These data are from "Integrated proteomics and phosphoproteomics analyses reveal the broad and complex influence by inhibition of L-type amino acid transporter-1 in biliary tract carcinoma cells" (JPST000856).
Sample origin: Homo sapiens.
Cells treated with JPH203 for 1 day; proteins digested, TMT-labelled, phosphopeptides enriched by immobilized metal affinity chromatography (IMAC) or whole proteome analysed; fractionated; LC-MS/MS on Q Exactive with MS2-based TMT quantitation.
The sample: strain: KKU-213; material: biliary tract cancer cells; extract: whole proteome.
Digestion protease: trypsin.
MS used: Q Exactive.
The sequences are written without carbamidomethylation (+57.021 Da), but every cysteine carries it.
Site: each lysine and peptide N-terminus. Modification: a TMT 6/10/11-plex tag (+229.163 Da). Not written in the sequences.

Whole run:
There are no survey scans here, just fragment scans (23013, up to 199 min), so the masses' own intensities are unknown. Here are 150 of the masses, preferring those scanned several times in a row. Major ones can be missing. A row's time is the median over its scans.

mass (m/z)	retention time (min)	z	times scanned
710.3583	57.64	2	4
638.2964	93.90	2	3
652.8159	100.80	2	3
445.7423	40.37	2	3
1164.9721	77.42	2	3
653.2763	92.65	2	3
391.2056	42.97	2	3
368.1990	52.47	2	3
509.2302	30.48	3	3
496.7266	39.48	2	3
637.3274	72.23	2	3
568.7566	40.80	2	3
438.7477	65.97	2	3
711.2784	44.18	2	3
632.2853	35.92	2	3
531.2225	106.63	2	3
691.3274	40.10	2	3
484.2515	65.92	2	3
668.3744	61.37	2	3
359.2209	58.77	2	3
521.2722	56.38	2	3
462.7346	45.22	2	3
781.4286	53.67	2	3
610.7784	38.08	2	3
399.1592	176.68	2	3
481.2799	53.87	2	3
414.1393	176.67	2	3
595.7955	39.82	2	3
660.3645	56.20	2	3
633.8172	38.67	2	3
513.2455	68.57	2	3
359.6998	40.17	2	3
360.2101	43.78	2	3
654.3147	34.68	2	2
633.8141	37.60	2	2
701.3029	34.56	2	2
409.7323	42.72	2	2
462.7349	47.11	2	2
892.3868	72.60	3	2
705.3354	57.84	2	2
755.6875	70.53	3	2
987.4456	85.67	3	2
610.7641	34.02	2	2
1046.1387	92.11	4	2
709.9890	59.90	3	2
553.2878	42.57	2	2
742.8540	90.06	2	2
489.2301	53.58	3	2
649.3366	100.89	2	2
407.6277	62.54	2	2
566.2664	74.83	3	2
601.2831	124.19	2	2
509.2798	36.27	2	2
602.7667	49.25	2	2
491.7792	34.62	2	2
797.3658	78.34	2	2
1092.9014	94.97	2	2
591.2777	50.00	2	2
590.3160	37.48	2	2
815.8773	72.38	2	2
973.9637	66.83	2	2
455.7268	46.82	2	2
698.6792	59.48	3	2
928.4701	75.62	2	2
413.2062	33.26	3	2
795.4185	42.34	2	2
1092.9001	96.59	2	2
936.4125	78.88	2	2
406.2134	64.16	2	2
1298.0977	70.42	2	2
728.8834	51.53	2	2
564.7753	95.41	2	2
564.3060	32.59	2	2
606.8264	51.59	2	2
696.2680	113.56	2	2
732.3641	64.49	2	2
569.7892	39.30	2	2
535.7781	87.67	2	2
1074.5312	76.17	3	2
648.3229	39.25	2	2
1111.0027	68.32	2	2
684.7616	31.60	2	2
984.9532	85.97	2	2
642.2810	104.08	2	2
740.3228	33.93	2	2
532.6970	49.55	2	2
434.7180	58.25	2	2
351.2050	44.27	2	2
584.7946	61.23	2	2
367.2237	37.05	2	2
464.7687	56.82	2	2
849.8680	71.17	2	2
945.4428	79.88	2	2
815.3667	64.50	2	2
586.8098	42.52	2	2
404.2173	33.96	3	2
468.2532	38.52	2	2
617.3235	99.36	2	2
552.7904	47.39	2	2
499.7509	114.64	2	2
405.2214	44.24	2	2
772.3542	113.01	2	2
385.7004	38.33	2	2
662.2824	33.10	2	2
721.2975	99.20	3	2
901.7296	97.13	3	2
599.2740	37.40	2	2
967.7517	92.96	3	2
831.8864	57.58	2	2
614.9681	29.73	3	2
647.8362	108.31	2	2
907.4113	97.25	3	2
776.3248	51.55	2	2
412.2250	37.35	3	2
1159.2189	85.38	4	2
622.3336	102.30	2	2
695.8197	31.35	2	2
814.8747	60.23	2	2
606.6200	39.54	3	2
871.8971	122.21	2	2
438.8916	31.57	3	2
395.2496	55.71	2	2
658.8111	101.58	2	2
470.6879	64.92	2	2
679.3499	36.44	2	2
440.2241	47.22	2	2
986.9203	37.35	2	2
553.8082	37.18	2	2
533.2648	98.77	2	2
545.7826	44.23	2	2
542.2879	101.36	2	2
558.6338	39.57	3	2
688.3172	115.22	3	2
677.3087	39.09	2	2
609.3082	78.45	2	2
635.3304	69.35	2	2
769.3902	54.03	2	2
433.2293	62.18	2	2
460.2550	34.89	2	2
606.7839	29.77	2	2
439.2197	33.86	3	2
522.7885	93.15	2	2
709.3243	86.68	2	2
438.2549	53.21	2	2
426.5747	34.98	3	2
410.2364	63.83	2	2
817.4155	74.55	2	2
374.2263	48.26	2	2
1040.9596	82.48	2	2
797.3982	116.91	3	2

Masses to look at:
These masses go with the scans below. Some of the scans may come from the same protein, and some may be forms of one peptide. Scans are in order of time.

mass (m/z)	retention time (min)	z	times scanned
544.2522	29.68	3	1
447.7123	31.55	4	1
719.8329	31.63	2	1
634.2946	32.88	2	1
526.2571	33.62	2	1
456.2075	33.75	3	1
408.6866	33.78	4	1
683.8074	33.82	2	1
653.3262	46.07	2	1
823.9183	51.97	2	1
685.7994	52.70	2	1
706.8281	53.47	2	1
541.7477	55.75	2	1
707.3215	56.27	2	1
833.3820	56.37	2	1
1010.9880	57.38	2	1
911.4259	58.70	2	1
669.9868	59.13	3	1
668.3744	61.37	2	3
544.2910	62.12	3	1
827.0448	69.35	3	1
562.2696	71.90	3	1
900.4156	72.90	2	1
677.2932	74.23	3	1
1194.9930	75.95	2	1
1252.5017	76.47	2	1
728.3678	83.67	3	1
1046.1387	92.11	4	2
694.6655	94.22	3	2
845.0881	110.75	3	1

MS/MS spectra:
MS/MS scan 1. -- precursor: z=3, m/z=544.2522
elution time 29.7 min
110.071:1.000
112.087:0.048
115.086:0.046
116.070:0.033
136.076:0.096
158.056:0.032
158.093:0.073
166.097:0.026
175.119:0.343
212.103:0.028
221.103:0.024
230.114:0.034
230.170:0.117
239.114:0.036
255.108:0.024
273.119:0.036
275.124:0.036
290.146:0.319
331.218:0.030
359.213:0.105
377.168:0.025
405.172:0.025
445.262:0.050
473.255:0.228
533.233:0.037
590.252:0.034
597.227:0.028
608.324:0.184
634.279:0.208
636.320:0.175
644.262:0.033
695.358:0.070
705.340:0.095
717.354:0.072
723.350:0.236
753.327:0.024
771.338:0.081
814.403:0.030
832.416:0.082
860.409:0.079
First choice: ENYSHHTQDDR - 99%
Assigned peaks:
175.119,y(1)
290.146,y(2)
405.172,y(3)
533.233,y(4)
634.279,y(5)
771.338,y(6)
359.213,b(1)
473.255,b(2)
636.320,b(3)
723.350,b(4)
860.409,b(5)
158.093,y(1)-NH3
273.119,y(2)-NH3
753.327,y(6)-H2O
377.168,y(6)-H2O++
705.340,b(4)-H2O
331.218,a(1)
445.262,a(2)
608.324,a(3)
695.358,a(4)
832.416,a(5)
212.103,internal TQ-H2O
221.103,internal HT-H2O
230.114,internal TQ
239.114,internal HT
275.124,internal HH
110.071,H immonium
112.087,R-NH3 immonium
136.076,Y immonium
230.170,intact tag

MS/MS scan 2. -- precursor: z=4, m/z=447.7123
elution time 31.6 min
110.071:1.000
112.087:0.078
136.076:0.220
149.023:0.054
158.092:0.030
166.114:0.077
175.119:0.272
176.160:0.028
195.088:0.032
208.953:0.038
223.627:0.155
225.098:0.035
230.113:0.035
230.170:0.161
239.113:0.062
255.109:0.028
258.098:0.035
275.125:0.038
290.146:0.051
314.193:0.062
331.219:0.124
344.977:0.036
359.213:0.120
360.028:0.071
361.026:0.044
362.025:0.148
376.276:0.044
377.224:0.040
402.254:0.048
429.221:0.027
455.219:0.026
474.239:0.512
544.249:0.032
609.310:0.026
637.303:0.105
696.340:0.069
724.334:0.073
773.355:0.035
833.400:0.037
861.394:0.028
First choice: EN(deam)YSHHTQDDRR - 99%
Assigned peaks:
175.119,y(1)
331.219,y(2)
166.114,y(2)++
223.627,y(3)++
359.213,b(1)
474.239,b(2)
637.303,b(3)
724.334,b(4)
861.394,b(5)
158.092,y(1)-NH3
314.193,y(2)-NH3
429.221,y(3)-NH3
544.249,y(4)-NH3
773.355,y(6)-NH3
455.219,y(7)-H2O++
609.310,a(3)
696.340,a(4)
833.400,a(5)
225.098,internal SH
230.113,internal TQ
239.113,internal HT
275.125,internal HH
110.071,H immonium
112.087,R-NH3 immonium
136.076,Y immonium
230.170,intact tag

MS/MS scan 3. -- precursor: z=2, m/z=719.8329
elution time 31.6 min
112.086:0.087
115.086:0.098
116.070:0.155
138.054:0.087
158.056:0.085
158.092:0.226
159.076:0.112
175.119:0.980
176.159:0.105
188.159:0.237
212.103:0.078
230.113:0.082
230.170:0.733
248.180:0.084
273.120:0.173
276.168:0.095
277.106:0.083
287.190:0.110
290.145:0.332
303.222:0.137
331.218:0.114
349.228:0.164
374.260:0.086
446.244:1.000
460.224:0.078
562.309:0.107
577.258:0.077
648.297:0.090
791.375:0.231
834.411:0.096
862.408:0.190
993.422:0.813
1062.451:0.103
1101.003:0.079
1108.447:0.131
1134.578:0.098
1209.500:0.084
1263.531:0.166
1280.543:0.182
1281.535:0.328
First choice: TN(deam)GSGSGATGEDR - 99%
Assigned peaks:
175.119,y(1)
290.145,y(2)
577.258,y(5)
648.297,y(6)
993.422,y(11)
1108.447,y(12)
331.218,b(1)
446.244,b(2)
791.375,b(7)
862.408,b(8)
158.092,y(1)-NH3
273.120,y(2)-NH3
303.222,a(1)
834.411,a(8)
159.076,internal TG
212.103,internal GAT-H2O
230.113,internal GAT
112.086,R-NH3 immonium
230.170,intact tag

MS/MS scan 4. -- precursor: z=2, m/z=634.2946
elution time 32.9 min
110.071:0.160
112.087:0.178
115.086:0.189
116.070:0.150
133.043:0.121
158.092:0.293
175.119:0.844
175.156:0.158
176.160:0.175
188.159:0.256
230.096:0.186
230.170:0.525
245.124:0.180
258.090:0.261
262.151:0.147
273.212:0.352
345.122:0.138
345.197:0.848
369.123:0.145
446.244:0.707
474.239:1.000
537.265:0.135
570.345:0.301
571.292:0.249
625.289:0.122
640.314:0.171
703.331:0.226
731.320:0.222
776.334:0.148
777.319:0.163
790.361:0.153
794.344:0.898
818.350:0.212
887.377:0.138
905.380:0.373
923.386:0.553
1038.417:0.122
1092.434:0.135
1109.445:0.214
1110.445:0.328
First choice: DEPCSSTSR - 99%
Assigned peaks:
175.119,y(1)
262.151,y(2)
537.265,y(5)
794.344,y(7)
923.386,y(8)
345.197,b(1)
474.239,b(2)
571.292,b(3)
731.320,b(4)
818.350,b(5)
905.380,b(6)
158.092,y(1)-NH3
245.124,y(2)-NH3
776.334,y(7)-H2O
777.319,y(7)-NH3
887.377,b(6)-H2O
446.244,a(2)
703.331,a(4)
790.361,a(5)
625.289,p-H2O++
230.096,internal PC-CO
258.090,internal PC
345.122,internal PCS
112.087,R-NH3 immonium
133.043,C(cam) immonium
230.170,intact tag

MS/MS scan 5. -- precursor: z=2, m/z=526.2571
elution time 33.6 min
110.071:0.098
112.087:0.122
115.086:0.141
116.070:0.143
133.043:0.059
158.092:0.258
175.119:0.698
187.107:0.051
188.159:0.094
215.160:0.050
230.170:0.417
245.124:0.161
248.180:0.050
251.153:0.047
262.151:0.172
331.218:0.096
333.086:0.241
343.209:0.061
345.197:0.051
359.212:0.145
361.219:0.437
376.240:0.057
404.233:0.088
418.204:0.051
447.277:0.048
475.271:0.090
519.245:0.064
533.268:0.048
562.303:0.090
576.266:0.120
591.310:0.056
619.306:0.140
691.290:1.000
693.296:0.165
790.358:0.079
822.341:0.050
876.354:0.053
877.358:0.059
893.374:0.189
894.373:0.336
First choice: ECGDVSR - 99%
Assigned peaks:
175.119,y(1)
262.151,y(2)
361.219,y(3)
533.268,y(5)
693.296,y(6)
359.212,b(1)
519.245,b(2)
576.266,b(3)
691.290,b(4)
790.358,b(5)
158.092,y(1)-NH3
245.124,y(2)-NH3
343.209,y(3)-H2O
331.218,a(1)
187.107,internal VS
333.086,internal CGD
112.087,R-NH3 immonium
133.043,C(cam) immonium
230.170,intact tag

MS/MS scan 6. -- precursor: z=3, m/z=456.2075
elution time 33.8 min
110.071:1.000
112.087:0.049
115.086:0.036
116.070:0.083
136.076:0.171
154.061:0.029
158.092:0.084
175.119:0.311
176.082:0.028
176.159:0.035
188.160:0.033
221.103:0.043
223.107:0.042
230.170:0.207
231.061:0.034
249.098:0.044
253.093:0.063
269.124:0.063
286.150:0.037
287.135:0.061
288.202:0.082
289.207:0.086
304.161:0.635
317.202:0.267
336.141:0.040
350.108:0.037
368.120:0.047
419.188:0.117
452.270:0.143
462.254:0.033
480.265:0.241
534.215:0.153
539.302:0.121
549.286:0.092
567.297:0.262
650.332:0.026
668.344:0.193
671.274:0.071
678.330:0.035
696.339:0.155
First choice: SYSEHDDER - 99%
Assigned peaks:
175.119,y(1)
304.161,y(2)
419.188,y(3)
534.215,y(4)
671.274,y(5)
336.141,y(5)++
317.202,b(1)
480.265,b(2)
567.297,b(3)
696.339,b(4)
158.092,y(1)-NH3
286.150,y(2)-H2O
287.135,y(2)-NH3
462.254,b(2)-H2O
549.286,b(3)-H2O
678.330,b(4)-H2O
289.207,a(1)
452.270,a(2)
539.302,a(3)
668.344,a(4)
231.061,internal DD
253.093,internal HD
368.120,internal HDD
110.071,H immonium
112.087,R-NH3 immonium
136.076,Y immonium
230.170,intact tag

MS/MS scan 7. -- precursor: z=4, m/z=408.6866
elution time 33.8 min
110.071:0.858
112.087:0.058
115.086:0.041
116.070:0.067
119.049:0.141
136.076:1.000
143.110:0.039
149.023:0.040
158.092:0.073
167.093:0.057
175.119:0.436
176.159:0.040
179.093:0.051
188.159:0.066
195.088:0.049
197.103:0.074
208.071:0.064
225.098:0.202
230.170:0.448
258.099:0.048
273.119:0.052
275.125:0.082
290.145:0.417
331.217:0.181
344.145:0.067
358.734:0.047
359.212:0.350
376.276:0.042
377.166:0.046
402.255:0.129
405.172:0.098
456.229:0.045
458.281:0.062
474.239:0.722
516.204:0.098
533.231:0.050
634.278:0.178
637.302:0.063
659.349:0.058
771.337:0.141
Compared with scan 1, the neutral mass is about 0.98 Da heavier. Recurring here: that scan's b(1), y(1), y(2), y(3), y(4), y(5) and y(6). Shifted by that mass: scan 1's b(2) to 474.239, b(3) to 637.302.
First choice: EN(deam)YSHHTQDDR - 99%
Assigned peaks:
175.119,y(1)
290.145,y(2)
405.172,y(3)
533.231,y(4)
634.278,y(5)
771.337,y(6)
359.212,b(1)
474.239,b(2)
637.302,b(3)
158.092,y(1)-NH3
273.119,y(2)-NH3
516.204,y(4)-NH3
377.166,y(6)-H2O++
456.229,b(2)-H2O
331.217,a(1)
197.103,internal SH-CO
225.098,internal SH
275.125,internal HH
110.071,H immonium
112.087,R-NH3 immonium
136.076,Y immonium
230.170,intact tag

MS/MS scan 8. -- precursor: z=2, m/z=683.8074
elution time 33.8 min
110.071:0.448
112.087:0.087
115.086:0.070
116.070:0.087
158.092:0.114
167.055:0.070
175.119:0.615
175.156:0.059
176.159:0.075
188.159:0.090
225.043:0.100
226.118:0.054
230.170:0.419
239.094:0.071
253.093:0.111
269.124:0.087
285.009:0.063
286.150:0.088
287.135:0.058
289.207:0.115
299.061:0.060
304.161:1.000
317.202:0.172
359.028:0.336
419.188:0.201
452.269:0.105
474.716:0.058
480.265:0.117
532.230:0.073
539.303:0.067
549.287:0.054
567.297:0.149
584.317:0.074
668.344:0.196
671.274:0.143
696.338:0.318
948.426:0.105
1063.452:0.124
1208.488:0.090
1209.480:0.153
Same neutral mass as scan 6, at another charge and at about the same time. Recurring here: scan 6's b(1), b(2), b(3), b(4), y(1), y(2), y(3) and y(5).
First choice: SYSEHDDER - 99%
Assigned peaks:
175.119,y(1)
304.161,y(2)
419.188,y(3)
671.274,y(5)
317.202,b(1)
480.265,b(2)
567.297,b(3)
696.338,b(4)
948.426,b(6)
474.716,b(6)++
1063.452,b(7)
532.230,b(7)++
158.092,y(1)-NH3
286.150,y(2)-H2O
287.135,y(2)-NH3
549.287,b(3)-H2O
289.207,a(1)
452.269,a(2)
539.303,a(3)
668.344,a(4)
253.093,internal HD
110.071,H immonium
112.087,R-NH3 immonium
230.170,intact tag

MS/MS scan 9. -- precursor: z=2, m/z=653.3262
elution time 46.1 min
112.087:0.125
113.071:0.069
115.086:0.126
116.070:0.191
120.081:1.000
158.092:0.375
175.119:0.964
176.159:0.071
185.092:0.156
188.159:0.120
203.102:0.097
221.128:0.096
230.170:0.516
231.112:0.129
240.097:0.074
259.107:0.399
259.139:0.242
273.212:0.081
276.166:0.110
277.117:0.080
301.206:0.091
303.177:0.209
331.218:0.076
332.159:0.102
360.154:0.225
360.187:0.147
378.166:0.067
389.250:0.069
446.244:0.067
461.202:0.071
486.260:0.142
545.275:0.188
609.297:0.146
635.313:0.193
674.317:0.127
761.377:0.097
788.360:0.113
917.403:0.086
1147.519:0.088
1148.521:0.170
First choice: AEDENETLR - 98%
Assigned peaks:
175.119,y(1)
389.250,y(3)
761.377,y(6)
301.206,b(1)
545.275,b(3)
674.317,b(4)
788.360,b(5)
917.403,b(6)
158.092,y(1)-NH3
273.212,a(1)
112.087,R-NH3 immonium
230.170,intact tag

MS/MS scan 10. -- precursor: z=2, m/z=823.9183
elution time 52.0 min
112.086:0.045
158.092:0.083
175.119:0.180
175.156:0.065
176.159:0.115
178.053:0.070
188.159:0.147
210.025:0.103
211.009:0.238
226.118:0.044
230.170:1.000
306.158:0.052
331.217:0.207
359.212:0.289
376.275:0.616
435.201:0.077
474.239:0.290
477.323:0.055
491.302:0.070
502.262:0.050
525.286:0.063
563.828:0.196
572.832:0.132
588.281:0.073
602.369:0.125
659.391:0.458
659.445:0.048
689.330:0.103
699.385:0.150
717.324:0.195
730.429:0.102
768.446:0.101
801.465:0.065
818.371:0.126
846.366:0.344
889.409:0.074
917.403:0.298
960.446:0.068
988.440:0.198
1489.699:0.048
First choice: EDGGEEAAPADK - 99%
Assigned peaks:
376.275,y(1)
491.302,y(2)
659.391,y(4)
730.429,y(5)
801.465,y(6)
359.212,b(1)
474.239,b(2)
588.281,b(4)
717.324,b(5)
846.366,b(6)
917.403,b(7)
988.440,b(8)
331.217,a(1)
689.330,a(5)
818.371,a(6)
889.409,a(7)
960.446,a(8)
230.170,intact tag

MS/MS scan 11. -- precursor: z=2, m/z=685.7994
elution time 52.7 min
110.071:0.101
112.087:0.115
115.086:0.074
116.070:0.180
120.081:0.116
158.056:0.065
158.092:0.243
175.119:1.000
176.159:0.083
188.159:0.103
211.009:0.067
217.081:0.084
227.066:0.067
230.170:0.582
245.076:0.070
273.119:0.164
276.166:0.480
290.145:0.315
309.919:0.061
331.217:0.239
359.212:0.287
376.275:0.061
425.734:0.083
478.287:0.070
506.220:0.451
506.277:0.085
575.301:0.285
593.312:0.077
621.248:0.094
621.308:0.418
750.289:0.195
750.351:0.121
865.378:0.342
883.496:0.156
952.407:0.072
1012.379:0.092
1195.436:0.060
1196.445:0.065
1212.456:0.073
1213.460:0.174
First choice: EFDEDSEDR - 99%
Assigned peaks:
175.119,y(1)
290.145,y(2)
506.220,y(4)
621.248,y(5)
750.289,y(6)
1012.379,y(8)
359.212,b(1)
506.277,b(2)
621.308,b(3)
750.351,b(4)
865.378,b(5)
952.407,b(6)
158.092,y(1)-NH3
273.119,y(2)-NH3
331.217,a(1)
478.287,a(2)
593.312,a(3)
217.081,internal SE
227.066,internal DE-H2O
245.076,internal DE
112.087,R-NH3 immonium
120.081,F immonium
230.170,intact tag

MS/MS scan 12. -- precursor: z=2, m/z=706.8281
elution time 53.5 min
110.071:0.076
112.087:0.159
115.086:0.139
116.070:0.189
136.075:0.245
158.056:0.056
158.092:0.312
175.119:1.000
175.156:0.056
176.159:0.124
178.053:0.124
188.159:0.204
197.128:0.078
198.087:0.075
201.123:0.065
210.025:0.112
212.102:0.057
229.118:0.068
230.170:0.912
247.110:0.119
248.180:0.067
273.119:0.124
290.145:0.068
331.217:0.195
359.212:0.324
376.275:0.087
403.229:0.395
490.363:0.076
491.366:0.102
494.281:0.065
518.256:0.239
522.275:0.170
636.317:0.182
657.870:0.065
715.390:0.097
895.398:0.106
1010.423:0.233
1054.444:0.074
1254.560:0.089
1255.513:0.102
First choice: EYNSGDDLDR - 99%
Assigned peaks:
175.119,y(1)
290.145,y(2)
403.229,y(3)
518.256,y(4)
1054.444,y(9)
359.212,b(1)
522.275,b(2)
636.317,b(3)
895.398,b(6)
1010.423,b(7)
158.092,y(1)-NH3
273.119,y(2)-NH3
331.217,a(1)
494.281,a(2)
201.123,internal DL-CO
229.118,internal DL
112.087,R-NH3 immonium
136.075,Y immonium
230.170,intact tag

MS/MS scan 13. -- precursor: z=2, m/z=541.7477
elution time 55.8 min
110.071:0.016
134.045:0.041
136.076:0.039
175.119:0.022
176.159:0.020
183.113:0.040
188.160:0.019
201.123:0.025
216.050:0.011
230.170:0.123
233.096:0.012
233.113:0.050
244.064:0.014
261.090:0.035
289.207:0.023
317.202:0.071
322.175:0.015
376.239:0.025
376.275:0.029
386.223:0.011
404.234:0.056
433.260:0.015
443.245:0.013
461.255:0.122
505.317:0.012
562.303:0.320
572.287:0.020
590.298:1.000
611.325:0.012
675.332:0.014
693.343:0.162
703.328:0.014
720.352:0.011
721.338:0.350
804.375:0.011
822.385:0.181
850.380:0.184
First choice: SSGEMEVD - 99%
Assigned peaks:
134.045,y(1)
233.113,y(2)
317.202,b(1)
404.234,b(2)
461.255,b(3)
590.298,b(4)
721.338,b(5)
850.380,b(6)
386.223,b(2)-H2O
443.245,b(3)-H2O
572.287,b(4)-H2O
703.328,b(5)-H2O
289.207,a(1)
376.239,a(2)
433.260,a(3)
562.303,a(4)
693.343,a(5)
822.385,a(6)
233.096,internal EM-CO
261.090,internal EM
230.170,intact tag

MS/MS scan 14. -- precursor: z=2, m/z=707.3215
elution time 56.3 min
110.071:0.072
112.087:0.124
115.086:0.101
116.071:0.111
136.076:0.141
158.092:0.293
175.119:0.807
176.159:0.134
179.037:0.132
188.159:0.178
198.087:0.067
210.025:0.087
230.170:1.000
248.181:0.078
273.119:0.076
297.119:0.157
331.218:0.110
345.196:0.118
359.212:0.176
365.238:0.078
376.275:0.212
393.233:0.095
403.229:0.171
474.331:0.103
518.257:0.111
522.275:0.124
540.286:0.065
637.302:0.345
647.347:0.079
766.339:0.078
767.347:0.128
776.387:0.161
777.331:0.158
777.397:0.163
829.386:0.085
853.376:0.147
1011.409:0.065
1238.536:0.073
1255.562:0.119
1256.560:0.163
Against scan 12, this peptide measures about 0.99 Da heavier. Recurring here: scan 12's b(1), b(2), y(1), y(3) and y(4). Moved by the same mass: that scan's b(3) to 637.302, b(7) to 1011.409.
First choice: EYN(deam)SGDDLDR - 99%
Assigned peaks:
175.119,y(1)
403.229,y(3)
518.257,y(4)
777.331,y(7)
359.212,b(1)
522.275,b(2)
637.302,b(3)
1011.409,b(7)
158.092,y(1)-NH3
273.119,y(2)-NH3
331.218,a(1)
112.087,R-NH3 immonium
136.076,Y immonium
230.170,intact tag

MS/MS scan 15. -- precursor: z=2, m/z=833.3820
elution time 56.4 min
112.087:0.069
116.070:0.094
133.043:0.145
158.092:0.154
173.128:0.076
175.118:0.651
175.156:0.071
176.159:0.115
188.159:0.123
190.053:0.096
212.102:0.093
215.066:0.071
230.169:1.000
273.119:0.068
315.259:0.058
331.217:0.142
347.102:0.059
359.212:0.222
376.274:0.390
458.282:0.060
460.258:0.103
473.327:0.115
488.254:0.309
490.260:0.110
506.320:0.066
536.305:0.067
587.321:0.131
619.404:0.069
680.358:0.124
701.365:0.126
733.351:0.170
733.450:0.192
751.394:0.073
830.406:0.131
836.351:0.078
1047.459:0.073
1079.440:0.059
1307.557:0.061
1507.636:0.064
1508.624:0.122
First choice: EEVNECGESIDR - 99%
Assigned peaks:
175.118,y(1)
490.260,y(4)
836.351,y(7)
1079.440,y(9)
1307.557,y(11)
359.212,b(1)
488.254,b(2)
587.321,b(3)
701.365,b(4)
830.406,b(5)
1047.459,b(7)
158.092,y(1)-NH3
273.119,y(2)-NH3
331.217,a(1)
460.258,a(2)
347.102,internal ECG
112.087,R-NH3 immonium
133.043,C(cam) immonium
230.169,intact tag

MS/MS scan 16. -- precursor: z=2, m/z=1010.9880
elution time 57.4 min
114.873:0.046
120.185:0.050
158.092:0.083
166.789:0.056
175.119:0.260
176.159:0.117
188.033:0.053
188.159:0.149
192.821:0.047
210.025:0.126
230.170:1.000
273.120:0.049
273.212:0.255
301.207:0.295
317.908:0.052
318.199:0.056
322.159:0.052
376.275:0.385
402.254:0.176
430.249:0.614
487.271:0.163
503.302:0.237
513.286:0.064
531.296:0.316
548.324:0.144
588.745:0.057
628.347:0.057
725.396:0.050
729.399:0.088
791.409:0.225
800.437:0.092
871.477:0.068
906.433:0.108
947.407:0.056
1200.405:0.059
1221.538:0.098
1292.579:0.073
First choice: AETPTAAEDDNEGDK - 99%
Assigned peaks:
376.275,y(1)
548.324,y(3)
791.409,y(5)
906.433,y(6)
1221.538,y(9)
1292.579,y(10)
301.207,b(1)
430.249,b(2)
531.296,b(3)
628.347,b(4)
729.399,b(5)
800.437,b(6)
871.477,b(7)
513.286,b(3)-H2O
273.212,a(1)
402.254,a(2)
503.302,a(3)
230.170,intact tag

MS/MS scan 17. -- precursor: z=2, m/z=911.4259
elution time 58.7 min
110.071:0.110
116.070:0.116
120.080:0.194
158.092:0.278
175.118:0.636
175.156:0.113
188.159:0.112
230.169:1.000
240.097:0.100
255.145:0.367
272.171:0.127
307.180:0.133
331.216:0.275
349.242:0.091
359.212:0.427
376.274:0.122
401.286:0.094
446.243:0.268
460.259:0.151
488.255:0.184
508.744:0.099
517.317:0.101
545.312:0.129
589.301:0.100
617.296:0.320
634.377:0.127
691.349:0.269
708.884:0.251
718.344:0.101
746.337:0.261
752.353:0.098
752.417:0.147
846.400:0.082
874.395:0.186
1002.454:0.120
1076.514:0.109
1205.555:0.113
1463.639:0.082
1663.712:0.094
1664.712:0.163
First choice: EEEEQQEGGFASPR - 99%
Assigned peaks:
175.118,y(1)
272.171,y(2)
691.349,y(7)
1076.514,y(10)
1205.555,y(11)
359.212,b(1)
488.255,b(2)
617.296,b(3)
746.337,b(4)
874.395,b(5)
1002.454,b(6)
1463.639,b(11)
158.092,y(1)-NH3
255.145,y(2)-NH3
331.216,a(1)
460.259,a(2)
589.301,a(3)
718.344,a(4)
846.400,a(5)
120.080,F immonium
230.169,intact tag

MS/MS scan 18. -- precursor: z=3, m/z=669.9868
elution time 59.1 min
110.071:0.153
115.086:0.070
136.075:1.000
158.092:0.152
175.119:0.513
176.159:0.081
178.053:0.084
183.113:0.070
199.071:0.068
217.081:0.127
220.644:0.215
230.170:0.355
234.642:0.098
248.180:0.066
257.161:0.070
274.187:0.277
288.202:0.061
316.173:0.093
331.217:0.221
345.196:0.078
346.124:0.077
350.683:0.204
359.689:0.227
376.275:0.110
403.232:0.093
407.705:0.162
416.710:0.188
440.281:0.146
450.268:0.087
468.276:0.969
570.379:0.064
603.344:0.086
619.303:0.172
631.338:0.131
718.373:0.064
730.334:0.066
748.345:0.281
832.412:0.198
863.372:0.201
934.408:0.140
First choice: THYSNIEAN(deam)ESEEVR - 99%
Assigned peaks:
175.119,y(1)
274.187,y(2)
403.232,y(3)
619.303,y(5)
748.345,y(6)
863.372,y(7)
934.408,y(8)
331.217,b(1)
468.276,b(2)
234.642,b(2)++
631.338,b(3)
316.173,b(3)++
718.373,b(4)
359.689,b(4)++
832.412,b(5)
416.710,b(5)++
158.092,y(1)-NH3
257.161,y(2)-NH3
730.334,y(6)-H2O
450.268,b(2)-H2O
350.683,b(4)-H2O++
407.705,b(5)-H2O++
440.281,a(2)
603.344,a(3)
199.071,internal ES-H2O
217.081,internal ES
346.124,internal ESE
110.071,H immonium
136.075,Y immonium
230.170,intact tag

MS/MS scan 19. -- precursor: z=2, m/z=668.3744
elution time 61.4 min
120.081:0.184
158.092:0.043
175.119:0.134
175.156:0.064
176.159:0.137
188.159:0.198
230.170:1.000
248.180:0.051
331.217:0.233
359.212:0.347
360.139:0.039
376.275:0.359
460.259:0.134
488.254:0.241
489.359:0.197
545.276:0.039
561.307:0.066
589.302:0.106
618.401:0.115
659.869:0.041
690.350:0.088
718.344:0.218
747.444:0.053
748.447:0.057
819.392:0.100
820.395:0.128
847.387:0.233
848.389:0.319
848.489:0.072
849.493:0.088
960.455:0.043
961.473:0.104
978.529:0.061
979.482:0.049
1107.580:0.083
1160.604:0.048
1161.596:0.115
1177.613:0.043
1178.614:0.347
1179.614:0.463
First choice: EETEELK - 99%
Assigned peaks:
376.275,y(1)
489.359,y(2)
618.401,y(3)
747.444,y(4)
848.489,y(5)
359.212,b(1)
488.254,b(2)
589.302,b(3)
718.344,b(4)
847.387,b(5)
331.217,a(1)
460.259,a(2)
561.307,a(3)
690.350,a(4)
819.392,a(5)
360.139,internal ETE
230.170,intact tag

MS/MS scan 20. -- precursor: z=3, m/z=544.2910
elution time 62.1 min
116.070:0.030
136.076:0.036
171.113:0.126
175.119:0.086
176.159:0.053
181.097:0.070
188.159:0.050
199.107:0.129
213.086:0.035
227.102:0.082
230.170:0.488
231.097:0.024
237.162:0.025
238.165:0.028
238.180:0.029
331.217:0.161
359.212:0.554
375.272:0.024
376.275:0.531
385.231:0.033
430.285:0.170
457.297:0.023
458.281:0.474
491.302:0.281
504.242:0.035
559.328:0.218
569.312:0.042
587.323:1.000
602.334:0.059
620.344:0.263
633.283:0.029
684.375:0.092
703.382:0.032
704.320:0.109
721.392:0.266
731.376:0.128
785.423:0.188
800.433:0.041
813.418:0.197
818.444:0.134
First choice: EVEPEPTEDK - 99%
Assigned peaks:
376.275,y(1)
491.302,y(2)
620.344,y(3)
721.392,y(4)
818.444,y(5)
359.212,b(1)
458.281,b(2)
587.323,b(3)
684.375,b(4)
813.418,b(5)
602.334,y(3)-H2O
703.382,y(4)-H2O
800.433,y(5)-H2O
569.312,b(3)-H2O
331.217,a(1)
430.285,a(2)
559.328,a(3)
785.423,a(5)
171.113,internal PT-CO
181.097,internal PT-H2O
199.107,internal PT
213.086,internal TE-H2O
227.102,internal EP
231.097,internal TE
230.170,intact tag

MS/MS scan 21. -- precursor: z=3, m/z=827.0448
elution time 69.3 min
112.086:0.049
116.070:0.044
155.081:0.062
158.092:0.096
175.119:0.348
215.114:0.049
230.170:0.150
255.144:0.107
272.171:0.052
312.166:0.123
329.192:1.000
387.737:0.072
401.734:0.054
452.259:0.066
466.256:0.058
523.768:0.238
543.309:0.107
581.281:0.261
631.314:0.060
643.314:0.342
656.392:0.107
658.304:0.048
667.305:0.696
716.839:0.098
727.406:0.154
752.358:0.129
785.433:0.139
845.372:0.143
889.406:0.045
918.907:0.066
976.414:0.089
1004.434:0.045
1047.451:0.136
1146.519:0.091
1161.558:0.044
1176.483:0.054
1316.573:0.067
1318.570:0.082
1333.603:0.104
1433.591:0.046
First choice: SSRLEEDDGDVAMSDAQDGPR - 99%
Assigned peaks:
175.119,y(1)
272.171,y(2)
329.192,y(3)
643.314,y(6)
845.372,y(8)
976.414,y(9)
1047.451,y(10)
1146.519,y(11)
1318.570,y(13)
1433.591,y(14)
401.734,b(5)++
466.256,b(6)++
523.768,b(7)++
1161.558,b(8)
581.281,b(8)++
1333.603,b(10)
667.305,b(10)++
716.839,b(11)++
752.358,b(12)++
918.907,b(15)++
158.092,y(1)-NH3
255.144,y(2)-NH3
312.166,y(3)-NH3
543.309,b(3)-NH3
656.392,b(4)-NH3
785.433,b(5)-NH3
1316.573,b(10)-NH3
658.304,b(10)-H2O++
155.081,internal GP
112.086,R-NH3 immonium
230.170,intact tag

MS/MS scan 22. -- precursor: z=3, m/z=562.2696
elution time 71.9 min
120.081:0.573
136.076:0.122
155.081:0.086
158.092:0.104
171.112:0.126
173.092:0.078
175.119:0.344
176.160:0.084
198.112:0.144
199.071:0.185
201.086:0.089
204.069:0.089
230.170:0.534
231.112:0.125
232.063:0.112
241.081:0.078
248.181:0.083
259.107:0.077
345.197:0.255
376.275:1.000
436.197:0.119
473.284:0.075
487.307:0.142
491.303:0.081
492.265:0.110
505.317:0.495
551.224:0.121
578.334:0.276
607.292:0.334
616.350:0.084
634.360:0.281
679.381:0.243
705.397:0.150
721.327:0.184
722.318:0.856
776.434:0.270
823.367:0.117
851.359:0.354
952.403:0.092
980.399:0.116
First choice: DFDDEEAEEK - 99%
Assigned peaks:
376.275,y(1)
505.317,y(2)
634.360,y(3)
705.397,y(4)
345.197,b(1)
492.265,b(2)
607.292,b(3)
722.318,b(4)
851.359,b(5)
980.399,b(6)
487.307,y(2)-H2O
616.350,y(3)-H2O
823.367,a(5)
952.403,a(6)
173.092,internal EA-CO
201.086,internal EA
120.081,F immonium
230.170,intact tag

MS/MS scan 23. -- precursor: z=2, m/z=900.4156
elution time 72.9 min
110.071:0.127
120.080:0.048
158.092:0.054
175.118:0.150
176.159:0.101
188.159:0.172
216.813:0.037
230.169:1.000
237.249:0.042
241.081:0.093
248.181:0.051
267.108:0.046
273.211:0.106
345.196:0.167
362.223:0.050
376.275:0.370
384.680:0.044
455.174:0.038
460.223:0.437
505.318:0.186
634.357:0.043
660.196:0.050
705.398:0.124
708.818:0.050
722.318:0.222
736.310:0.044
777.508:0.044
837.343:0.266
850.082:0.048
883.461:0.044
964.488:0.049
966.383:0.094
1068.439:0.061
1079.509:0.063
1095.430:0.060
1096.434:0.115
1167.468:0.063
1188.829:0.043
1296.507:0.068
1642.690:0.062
Compared with scan 22, the neutral mass is about 115.03 Da heavier. Recurring here: scan 22's b(1), y(1), y(2), y(3) and y(4). Moved by the same mass: that scan's b(3) to 722.318 (b(4) here), b(4) to 837.343 (b(5) here), b(5) to 966.383 (b(6) here), b(6) to 1095.430 (b(7) here).
First choice: DDFDDEEAEEK - 99%
Assigned peaks:
376.275,y(1)
505.318,y(2)
634.357,y(3)
705.398,y(4)
345.196,b(1)
460.223,b(2)
722.318,b(4)
837.343,b(5)
966.383,b(6)
1095.430,b(7)
120.080,F immonium
230.169,intact tag

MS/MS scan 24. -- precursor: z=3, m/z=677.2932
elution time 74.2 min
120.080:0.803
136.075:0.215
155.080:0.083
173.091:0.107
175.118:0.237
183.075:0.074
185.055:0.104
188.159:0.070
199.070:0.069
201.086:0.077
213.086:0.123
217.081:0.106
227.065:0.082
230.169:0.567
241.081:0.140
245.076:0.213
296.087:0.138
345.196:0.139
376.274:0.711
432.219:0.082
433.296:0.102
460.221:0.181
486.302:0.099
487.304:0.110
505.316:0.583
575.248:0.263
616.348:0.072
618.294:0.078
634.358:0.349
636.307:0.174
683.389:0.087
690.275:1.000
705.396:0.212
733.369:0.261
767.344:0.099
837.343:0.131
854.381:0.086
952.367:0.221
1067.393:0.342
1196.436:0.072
Compared with scan 23, this peptide measures about 230.04 Da heavier. Shared peaks include that scan's b(1), b(2), y(1), y(2), y(3) and y(4). Moved by the same mass: that scan's b(4) to 952.367 (b(6) here), b(5) to 1067.393 (b(7) here), b(6) to 1196.436 (b(8) here).
First choice: DDDDFDDEEAEEK - 90%
Assigned peaks:
376.274,y(1)
505.316,y(2)
634.358,y(3)
705.396,y(4)
345.196,b(1)
460.221,b(2)
575.248,b(3)
690.275,b(4)
837.343,b(5)
952.367,b(6)
1067.393,b(7)
1196.436,b(8)
487.304,y(2)-H2O
616.348,y(3)-H2O
173.091,internal EA-CO
183.075,internal EA-H2O
201.086,internal EA
217.081,internal DE-CO
227.065,internal DE-H2O
245.076,internal DE
120.080,F immonium
230.169,intact tag

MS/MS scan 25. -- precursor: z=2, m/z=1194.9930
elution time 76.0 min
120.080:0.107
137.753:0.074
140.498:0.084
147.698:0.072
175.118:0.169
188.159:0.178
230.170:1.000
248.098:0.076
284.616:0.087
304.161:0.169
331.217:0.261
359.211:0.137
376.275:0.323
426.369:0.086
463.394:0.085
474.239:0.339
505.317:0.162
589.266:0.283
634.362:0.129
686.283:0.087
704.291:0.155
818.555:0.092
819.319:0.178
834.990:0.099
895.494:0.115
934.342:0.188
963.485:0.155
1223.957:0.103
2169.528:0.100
Relative to scan 24, this peptide measures about 359.11 Da heavier. The peaks in common include scan 24's y(1), y(2) and y(3). Shifted by that mass: that scan's b(2) to 819.319 (b(5) here), b(3) to 934.342 (b(6) here).
First choice: EDDDDDDFDDEEAEEK - 99%
Assigned peaks:
376.275,y(1)
505.317,y(2)
634.362,y(3)
963.485,y(6)
359.211,b(1)
474.239,b(2)
589.266,b(3)
704.291,b(4)
819.319,b(5)
934.342,b(6)
686.283,b(4)-H2O
331.217,a(1)
120.080,F immonium
230.170,intact tag

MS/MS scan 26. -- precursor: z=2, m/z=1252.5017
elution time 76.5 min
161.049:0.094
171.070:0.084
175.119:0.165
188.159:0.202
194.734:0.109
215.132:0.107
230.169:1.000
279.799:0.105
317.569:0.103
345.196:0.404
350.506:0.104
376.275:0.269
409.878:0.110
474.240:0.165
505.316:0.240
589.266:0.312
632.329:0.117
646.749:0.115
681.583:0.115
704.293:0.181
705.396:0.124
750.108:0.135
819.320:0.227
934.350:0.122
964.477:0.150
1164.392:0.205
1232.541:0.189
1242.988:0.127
Against scan 25, this peptide measures about 115.02 Da heavier. Recurring here: scan 25's y(1) and y(2). Shifted by that mass: scan 25's b(1) to 474.240 (b(2) here), b(2) to 589.266 (b(3) here), b(3) to 704.293 (b(4) here), b(4) to 819.320 (b(5) here), b(5) to 934.350 (b(6) here).
First choice: DEDDDDDDFDDEEAEEK - 99%
Assigned peaks:
376.275,y(1)
505.316,y(2)
705.396,y(4)
345.196,b(1)
474.240,b(2)
589.266,b(3)
704.293,b(4)
819.320,b(5)
934.350,b(6)
1164.392,b(8)
230.169,intact tag

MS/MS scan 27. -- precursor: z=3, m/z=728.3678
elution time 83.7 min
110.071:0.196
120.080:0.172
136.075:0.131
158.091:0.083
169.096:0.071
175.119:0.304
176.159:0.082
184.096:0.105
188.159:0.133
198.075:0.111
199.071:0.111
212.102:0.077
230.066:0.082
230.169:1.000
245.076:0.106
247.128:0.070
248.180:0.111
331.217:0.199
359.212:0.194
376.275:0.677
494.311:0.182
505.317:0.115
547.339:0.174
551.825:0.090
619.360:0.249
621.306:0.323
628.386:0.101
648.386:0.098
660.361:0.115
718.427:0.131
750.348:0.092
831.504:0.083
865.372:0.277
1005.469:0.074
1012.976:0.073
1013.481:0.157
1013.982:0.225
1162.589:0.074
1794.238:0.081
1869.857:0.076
Relative to scan 11, this peptide measures about 812.50 Da heavier. Shared peaks include that scan's b(1), b(3), b(4) and b(5).
First choice: EFDEDSEDRLVNEK - 99%
Assigned peaks:
376.275,y(1)
505.317,y(2)
619.360,y(3)
718.427,y(4)
831.504,y(5)
494.311,y(6)++
551.825,y(7)++
359.212,b(1)
621.306,b(3)
750.348,b(4)
865.372,b(5)
331.217,a(1)
245.076,internal DE
120.080,F immonium
230.169,intact tag

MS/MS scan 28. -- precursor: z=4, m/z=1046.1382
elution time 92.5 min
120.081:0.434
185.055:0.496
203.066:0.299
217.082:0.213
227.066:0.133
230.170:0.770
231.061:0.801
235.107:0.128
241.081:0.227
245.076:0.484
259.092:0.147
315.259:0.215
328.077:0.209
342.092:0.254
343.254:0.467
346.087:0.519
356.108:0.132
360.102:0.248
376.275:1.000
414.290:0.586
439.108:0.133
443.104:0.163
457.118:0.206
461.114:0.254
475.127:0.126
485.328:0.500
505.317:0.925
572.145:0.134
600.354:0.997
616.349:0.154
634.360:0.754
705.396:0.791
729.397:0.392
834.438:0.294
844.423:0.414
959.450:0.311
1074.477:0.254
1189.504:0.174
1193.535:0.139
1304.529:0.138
Compared with scan 26, this peptide measures about 1677.53 Da heavier. Recurring here: that scan's y(1), y(2) and y(4).
First choice: LAADEDDDDDDEEDDDEDDDDDDFDDEEAEEK - 99%
Assigned peaks:
376.275,y(1)
505.317,y(2)
634.360,y(3)
705.396,y(4)
834.438,y(5)
1193.535,y(8)
343.254,b(1)
414.290,b(2)
485.328,b(3)
600.354,b(4)
729.397,b(5)
844.423,b(6)
959.450,b(7)
1074.477,b(8)
1189.504,b(9)
1304.529,b(10)
616.349,y(3)-H2O
315.259,a(1)
203.066,internal DD-CO
217.082,internal DE-CO
227.066,internal DE-H2O
231.061,internal DD
241.081,internal EE-H2O
245.076,internal DE
259.092,internal EE
342.092,internal DED-H2O
346.087,internal DDD
360.102,internal DED
461.114,internal DDDD
475.127,internal DEDD
120.081,F immonium
230.170,intact tag

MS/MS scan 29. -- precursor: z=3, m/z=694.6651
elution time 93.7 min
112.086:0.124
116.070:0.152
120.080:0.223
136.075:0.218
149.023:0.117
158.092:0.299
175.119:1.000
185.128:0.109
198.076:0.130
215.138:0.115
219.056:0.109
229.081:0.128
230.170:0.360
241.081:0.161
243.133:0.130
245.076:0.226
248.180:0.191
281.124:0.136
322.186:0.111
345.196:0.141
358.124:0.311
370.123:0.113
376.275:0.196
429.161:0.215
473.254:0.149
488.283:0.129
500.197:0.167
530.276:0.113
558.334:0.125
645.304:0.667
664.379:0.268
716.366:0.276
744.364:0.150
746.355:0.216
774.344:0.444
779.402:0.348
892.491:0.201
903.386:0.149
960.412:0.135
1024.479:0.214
First choice: N(deam)QGDEEGTEIDTLQFR - 98%
Assigned peaks:
175.119,y(1)
322.186,y(2)
664.379,y(5)
779.402,y(6)
892.491,y(7)
345.196,b(1)
473.254,b(2)
530.276,b(3)
645.304,b(4)
774.344,b(5)
903.386,b(6)
960.412,b(7)
158.092,y(1)-NH3
746.355,a(5)
215.138,internal TL
243.133,internal EI
245.076,internal DE
112.086,R-NH3 immonium
120.080,F immonium
230.170,intact tag

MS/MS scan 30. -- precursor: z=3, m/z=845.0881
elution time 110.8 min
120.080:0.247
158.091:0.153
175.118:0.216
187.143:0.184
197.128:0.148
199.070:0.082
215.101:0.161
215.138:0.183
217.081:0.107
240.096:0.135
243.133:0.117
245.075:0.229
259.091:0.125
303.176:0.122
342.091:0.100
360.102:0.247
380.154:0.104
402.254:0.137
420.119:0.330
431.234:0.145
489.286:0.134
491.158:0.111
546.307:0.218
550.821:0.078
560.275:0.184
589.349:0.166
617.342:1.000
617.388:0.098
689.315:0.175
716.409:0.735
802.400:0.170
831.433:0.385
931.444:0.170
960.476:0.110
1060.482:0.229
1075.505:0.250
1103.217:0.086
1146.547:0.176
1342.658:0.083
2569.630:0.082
First choice: TASGAVDEDALTLEELEEQQR - 99%
Assigned peaks:
175.118,y(1)
303.176,y(2)
431.234,y(3)
560.275,y(4)
689.315,y(5)
802.400,y(6)
931.444,y(7)
1060.482,y(8)
402.254,b(2)
489.286,b(3)
546.307,b(4)
617.342,b(5)
716.409,b(6)
831.433,b(7)
960.476,b(8)
1075.505,b(9)
1146.547,b(10)
158.091,y(1)-NH3
1342.658,b(12)-H2O
589.349,a(5)
187.143,internal LT-CO
197.128,internal LT-H2O
215.101,internal VD
215.138,internal LT
217.081,internal DE-CO
243.133,internal LE
245.075,internal DE
259.091,internal EE
342.091,internal DED-H2O
360.102,internal DED

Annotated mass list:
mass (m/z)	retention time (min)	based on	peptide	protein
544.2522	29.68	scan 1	ENYSHHTQDDR	TAF15
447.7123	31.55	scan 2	EN(deam)YSHHTQDDRR	TAF15
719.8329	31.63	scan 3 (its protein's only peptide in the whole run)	TN(deam)GSGSGATGEDR	FBXO38 (rests on one peptide)
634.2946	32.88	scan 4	DEPCSSTSR	UHRF1
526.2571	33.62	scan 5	ECGDVSR	TCEAL3 (or a close relative)
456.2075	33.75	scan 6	SYSEHDDER	NXF1
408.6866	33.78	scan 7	EN(deam)YSHHTQDDR	TAF15
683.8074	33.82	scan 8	SYSEHDDER	NXF1
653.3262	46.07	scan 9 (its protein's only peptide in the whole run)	AEDENETLR	MTCL1 (rests on one peptide)
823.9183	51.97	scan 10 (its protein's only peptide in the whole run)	EDGGEEAAPADK	RAI1 (rests on one peptide)
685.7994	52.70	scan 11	EFDEDSEDR	SEPTIN9
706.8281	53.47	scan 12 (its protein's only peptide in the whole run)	EYNSGDDLDR	PIK3CB (rests on one peptide)
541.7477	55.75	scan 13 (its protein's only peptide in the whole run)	SSGEMEVD	HSPA4L (rests on one peptide)
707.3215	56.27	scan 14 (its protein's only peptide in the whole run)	EYN(deam)SGDDLDR	PIK3CB (rests on one peptide)
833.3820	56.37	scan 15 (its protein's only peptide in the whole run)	EEVNECGESIDR	PLEKHA1 (or a close relative) (rests on one peptide)
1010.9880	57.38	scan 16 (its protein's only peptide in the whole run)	AETPTAAEDDNEGDK	EIF5B (rests on one peptide)
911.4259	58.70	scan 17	EEEEQQEGGFASPR	UHRF1
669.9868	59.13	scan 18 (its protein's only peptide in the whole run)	THYSNIEAN(deam)ESEEVR	CAPNS1 (rests on one peptide)
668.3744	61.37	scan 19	EETEELK	XRCC6
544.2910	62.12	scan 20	EVEPEPTEDK	EIF2S2
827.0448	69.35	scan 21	SSRLEEDDGDVAMSDAQDGPR	NXF1
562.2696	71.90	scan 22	DFDDEEAEEK	NPM1
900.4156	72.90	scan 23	DDFDDEEAEEK	NPM1
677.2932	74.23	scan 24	DDDDFDDEEAEEK	NPM1
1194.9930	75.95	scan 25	EDDDDDDFDDEEAEEK	NPM1
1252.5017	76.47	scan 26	DEDDDDDDFDDEEAEEK	NPM1
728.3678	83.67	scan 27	EFDEDSEDRLVNEK	SEPTIN9
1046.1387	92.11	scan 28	LAADEDDDDDDEEDDDEDDDDDDFDDEEAEEK	NPM1
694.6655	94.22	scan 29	N(deam)QGDEEGTEIDTLQFR	POLR1C
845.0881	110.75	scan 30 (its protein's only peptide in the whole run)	TASGAVDEDALTLEELEEQQR	ZCCHC8 (rests on one peptide)

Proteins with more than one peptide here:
- Scans 1, 2 and 7: 2 peptides of TATA-binding protein-associated factor 2N (TAF15, Q92804). These scans cover residues 154-165 of its 592 residues.
- Scans 4 and 17: 2 peptides of E3 ubiquitin-protein ligase UHRF1 (UHRF1, Q96T88). These scans cover residues 167-175 and 628-641 of its 793 residues.
- Scans 6, 8 and 21: 2 peptides of Nuclear RNA export factor 1 (NXF1, Q9UBU9). These scans cover residues 7-15 and 49-69 of its 619 residues.
- Scans 11 and 27: 2 peptides of Septin-9 (SEPTIN9, Q9UHD8). These scans cover residues 477-490 of its 586 residues.
- Scans 22, 23, 24, 25, 26 and 28: 6 peptides of Nucleophosmin (NPM1, P06748). These scans cover residues 158-189 of its 294 residues.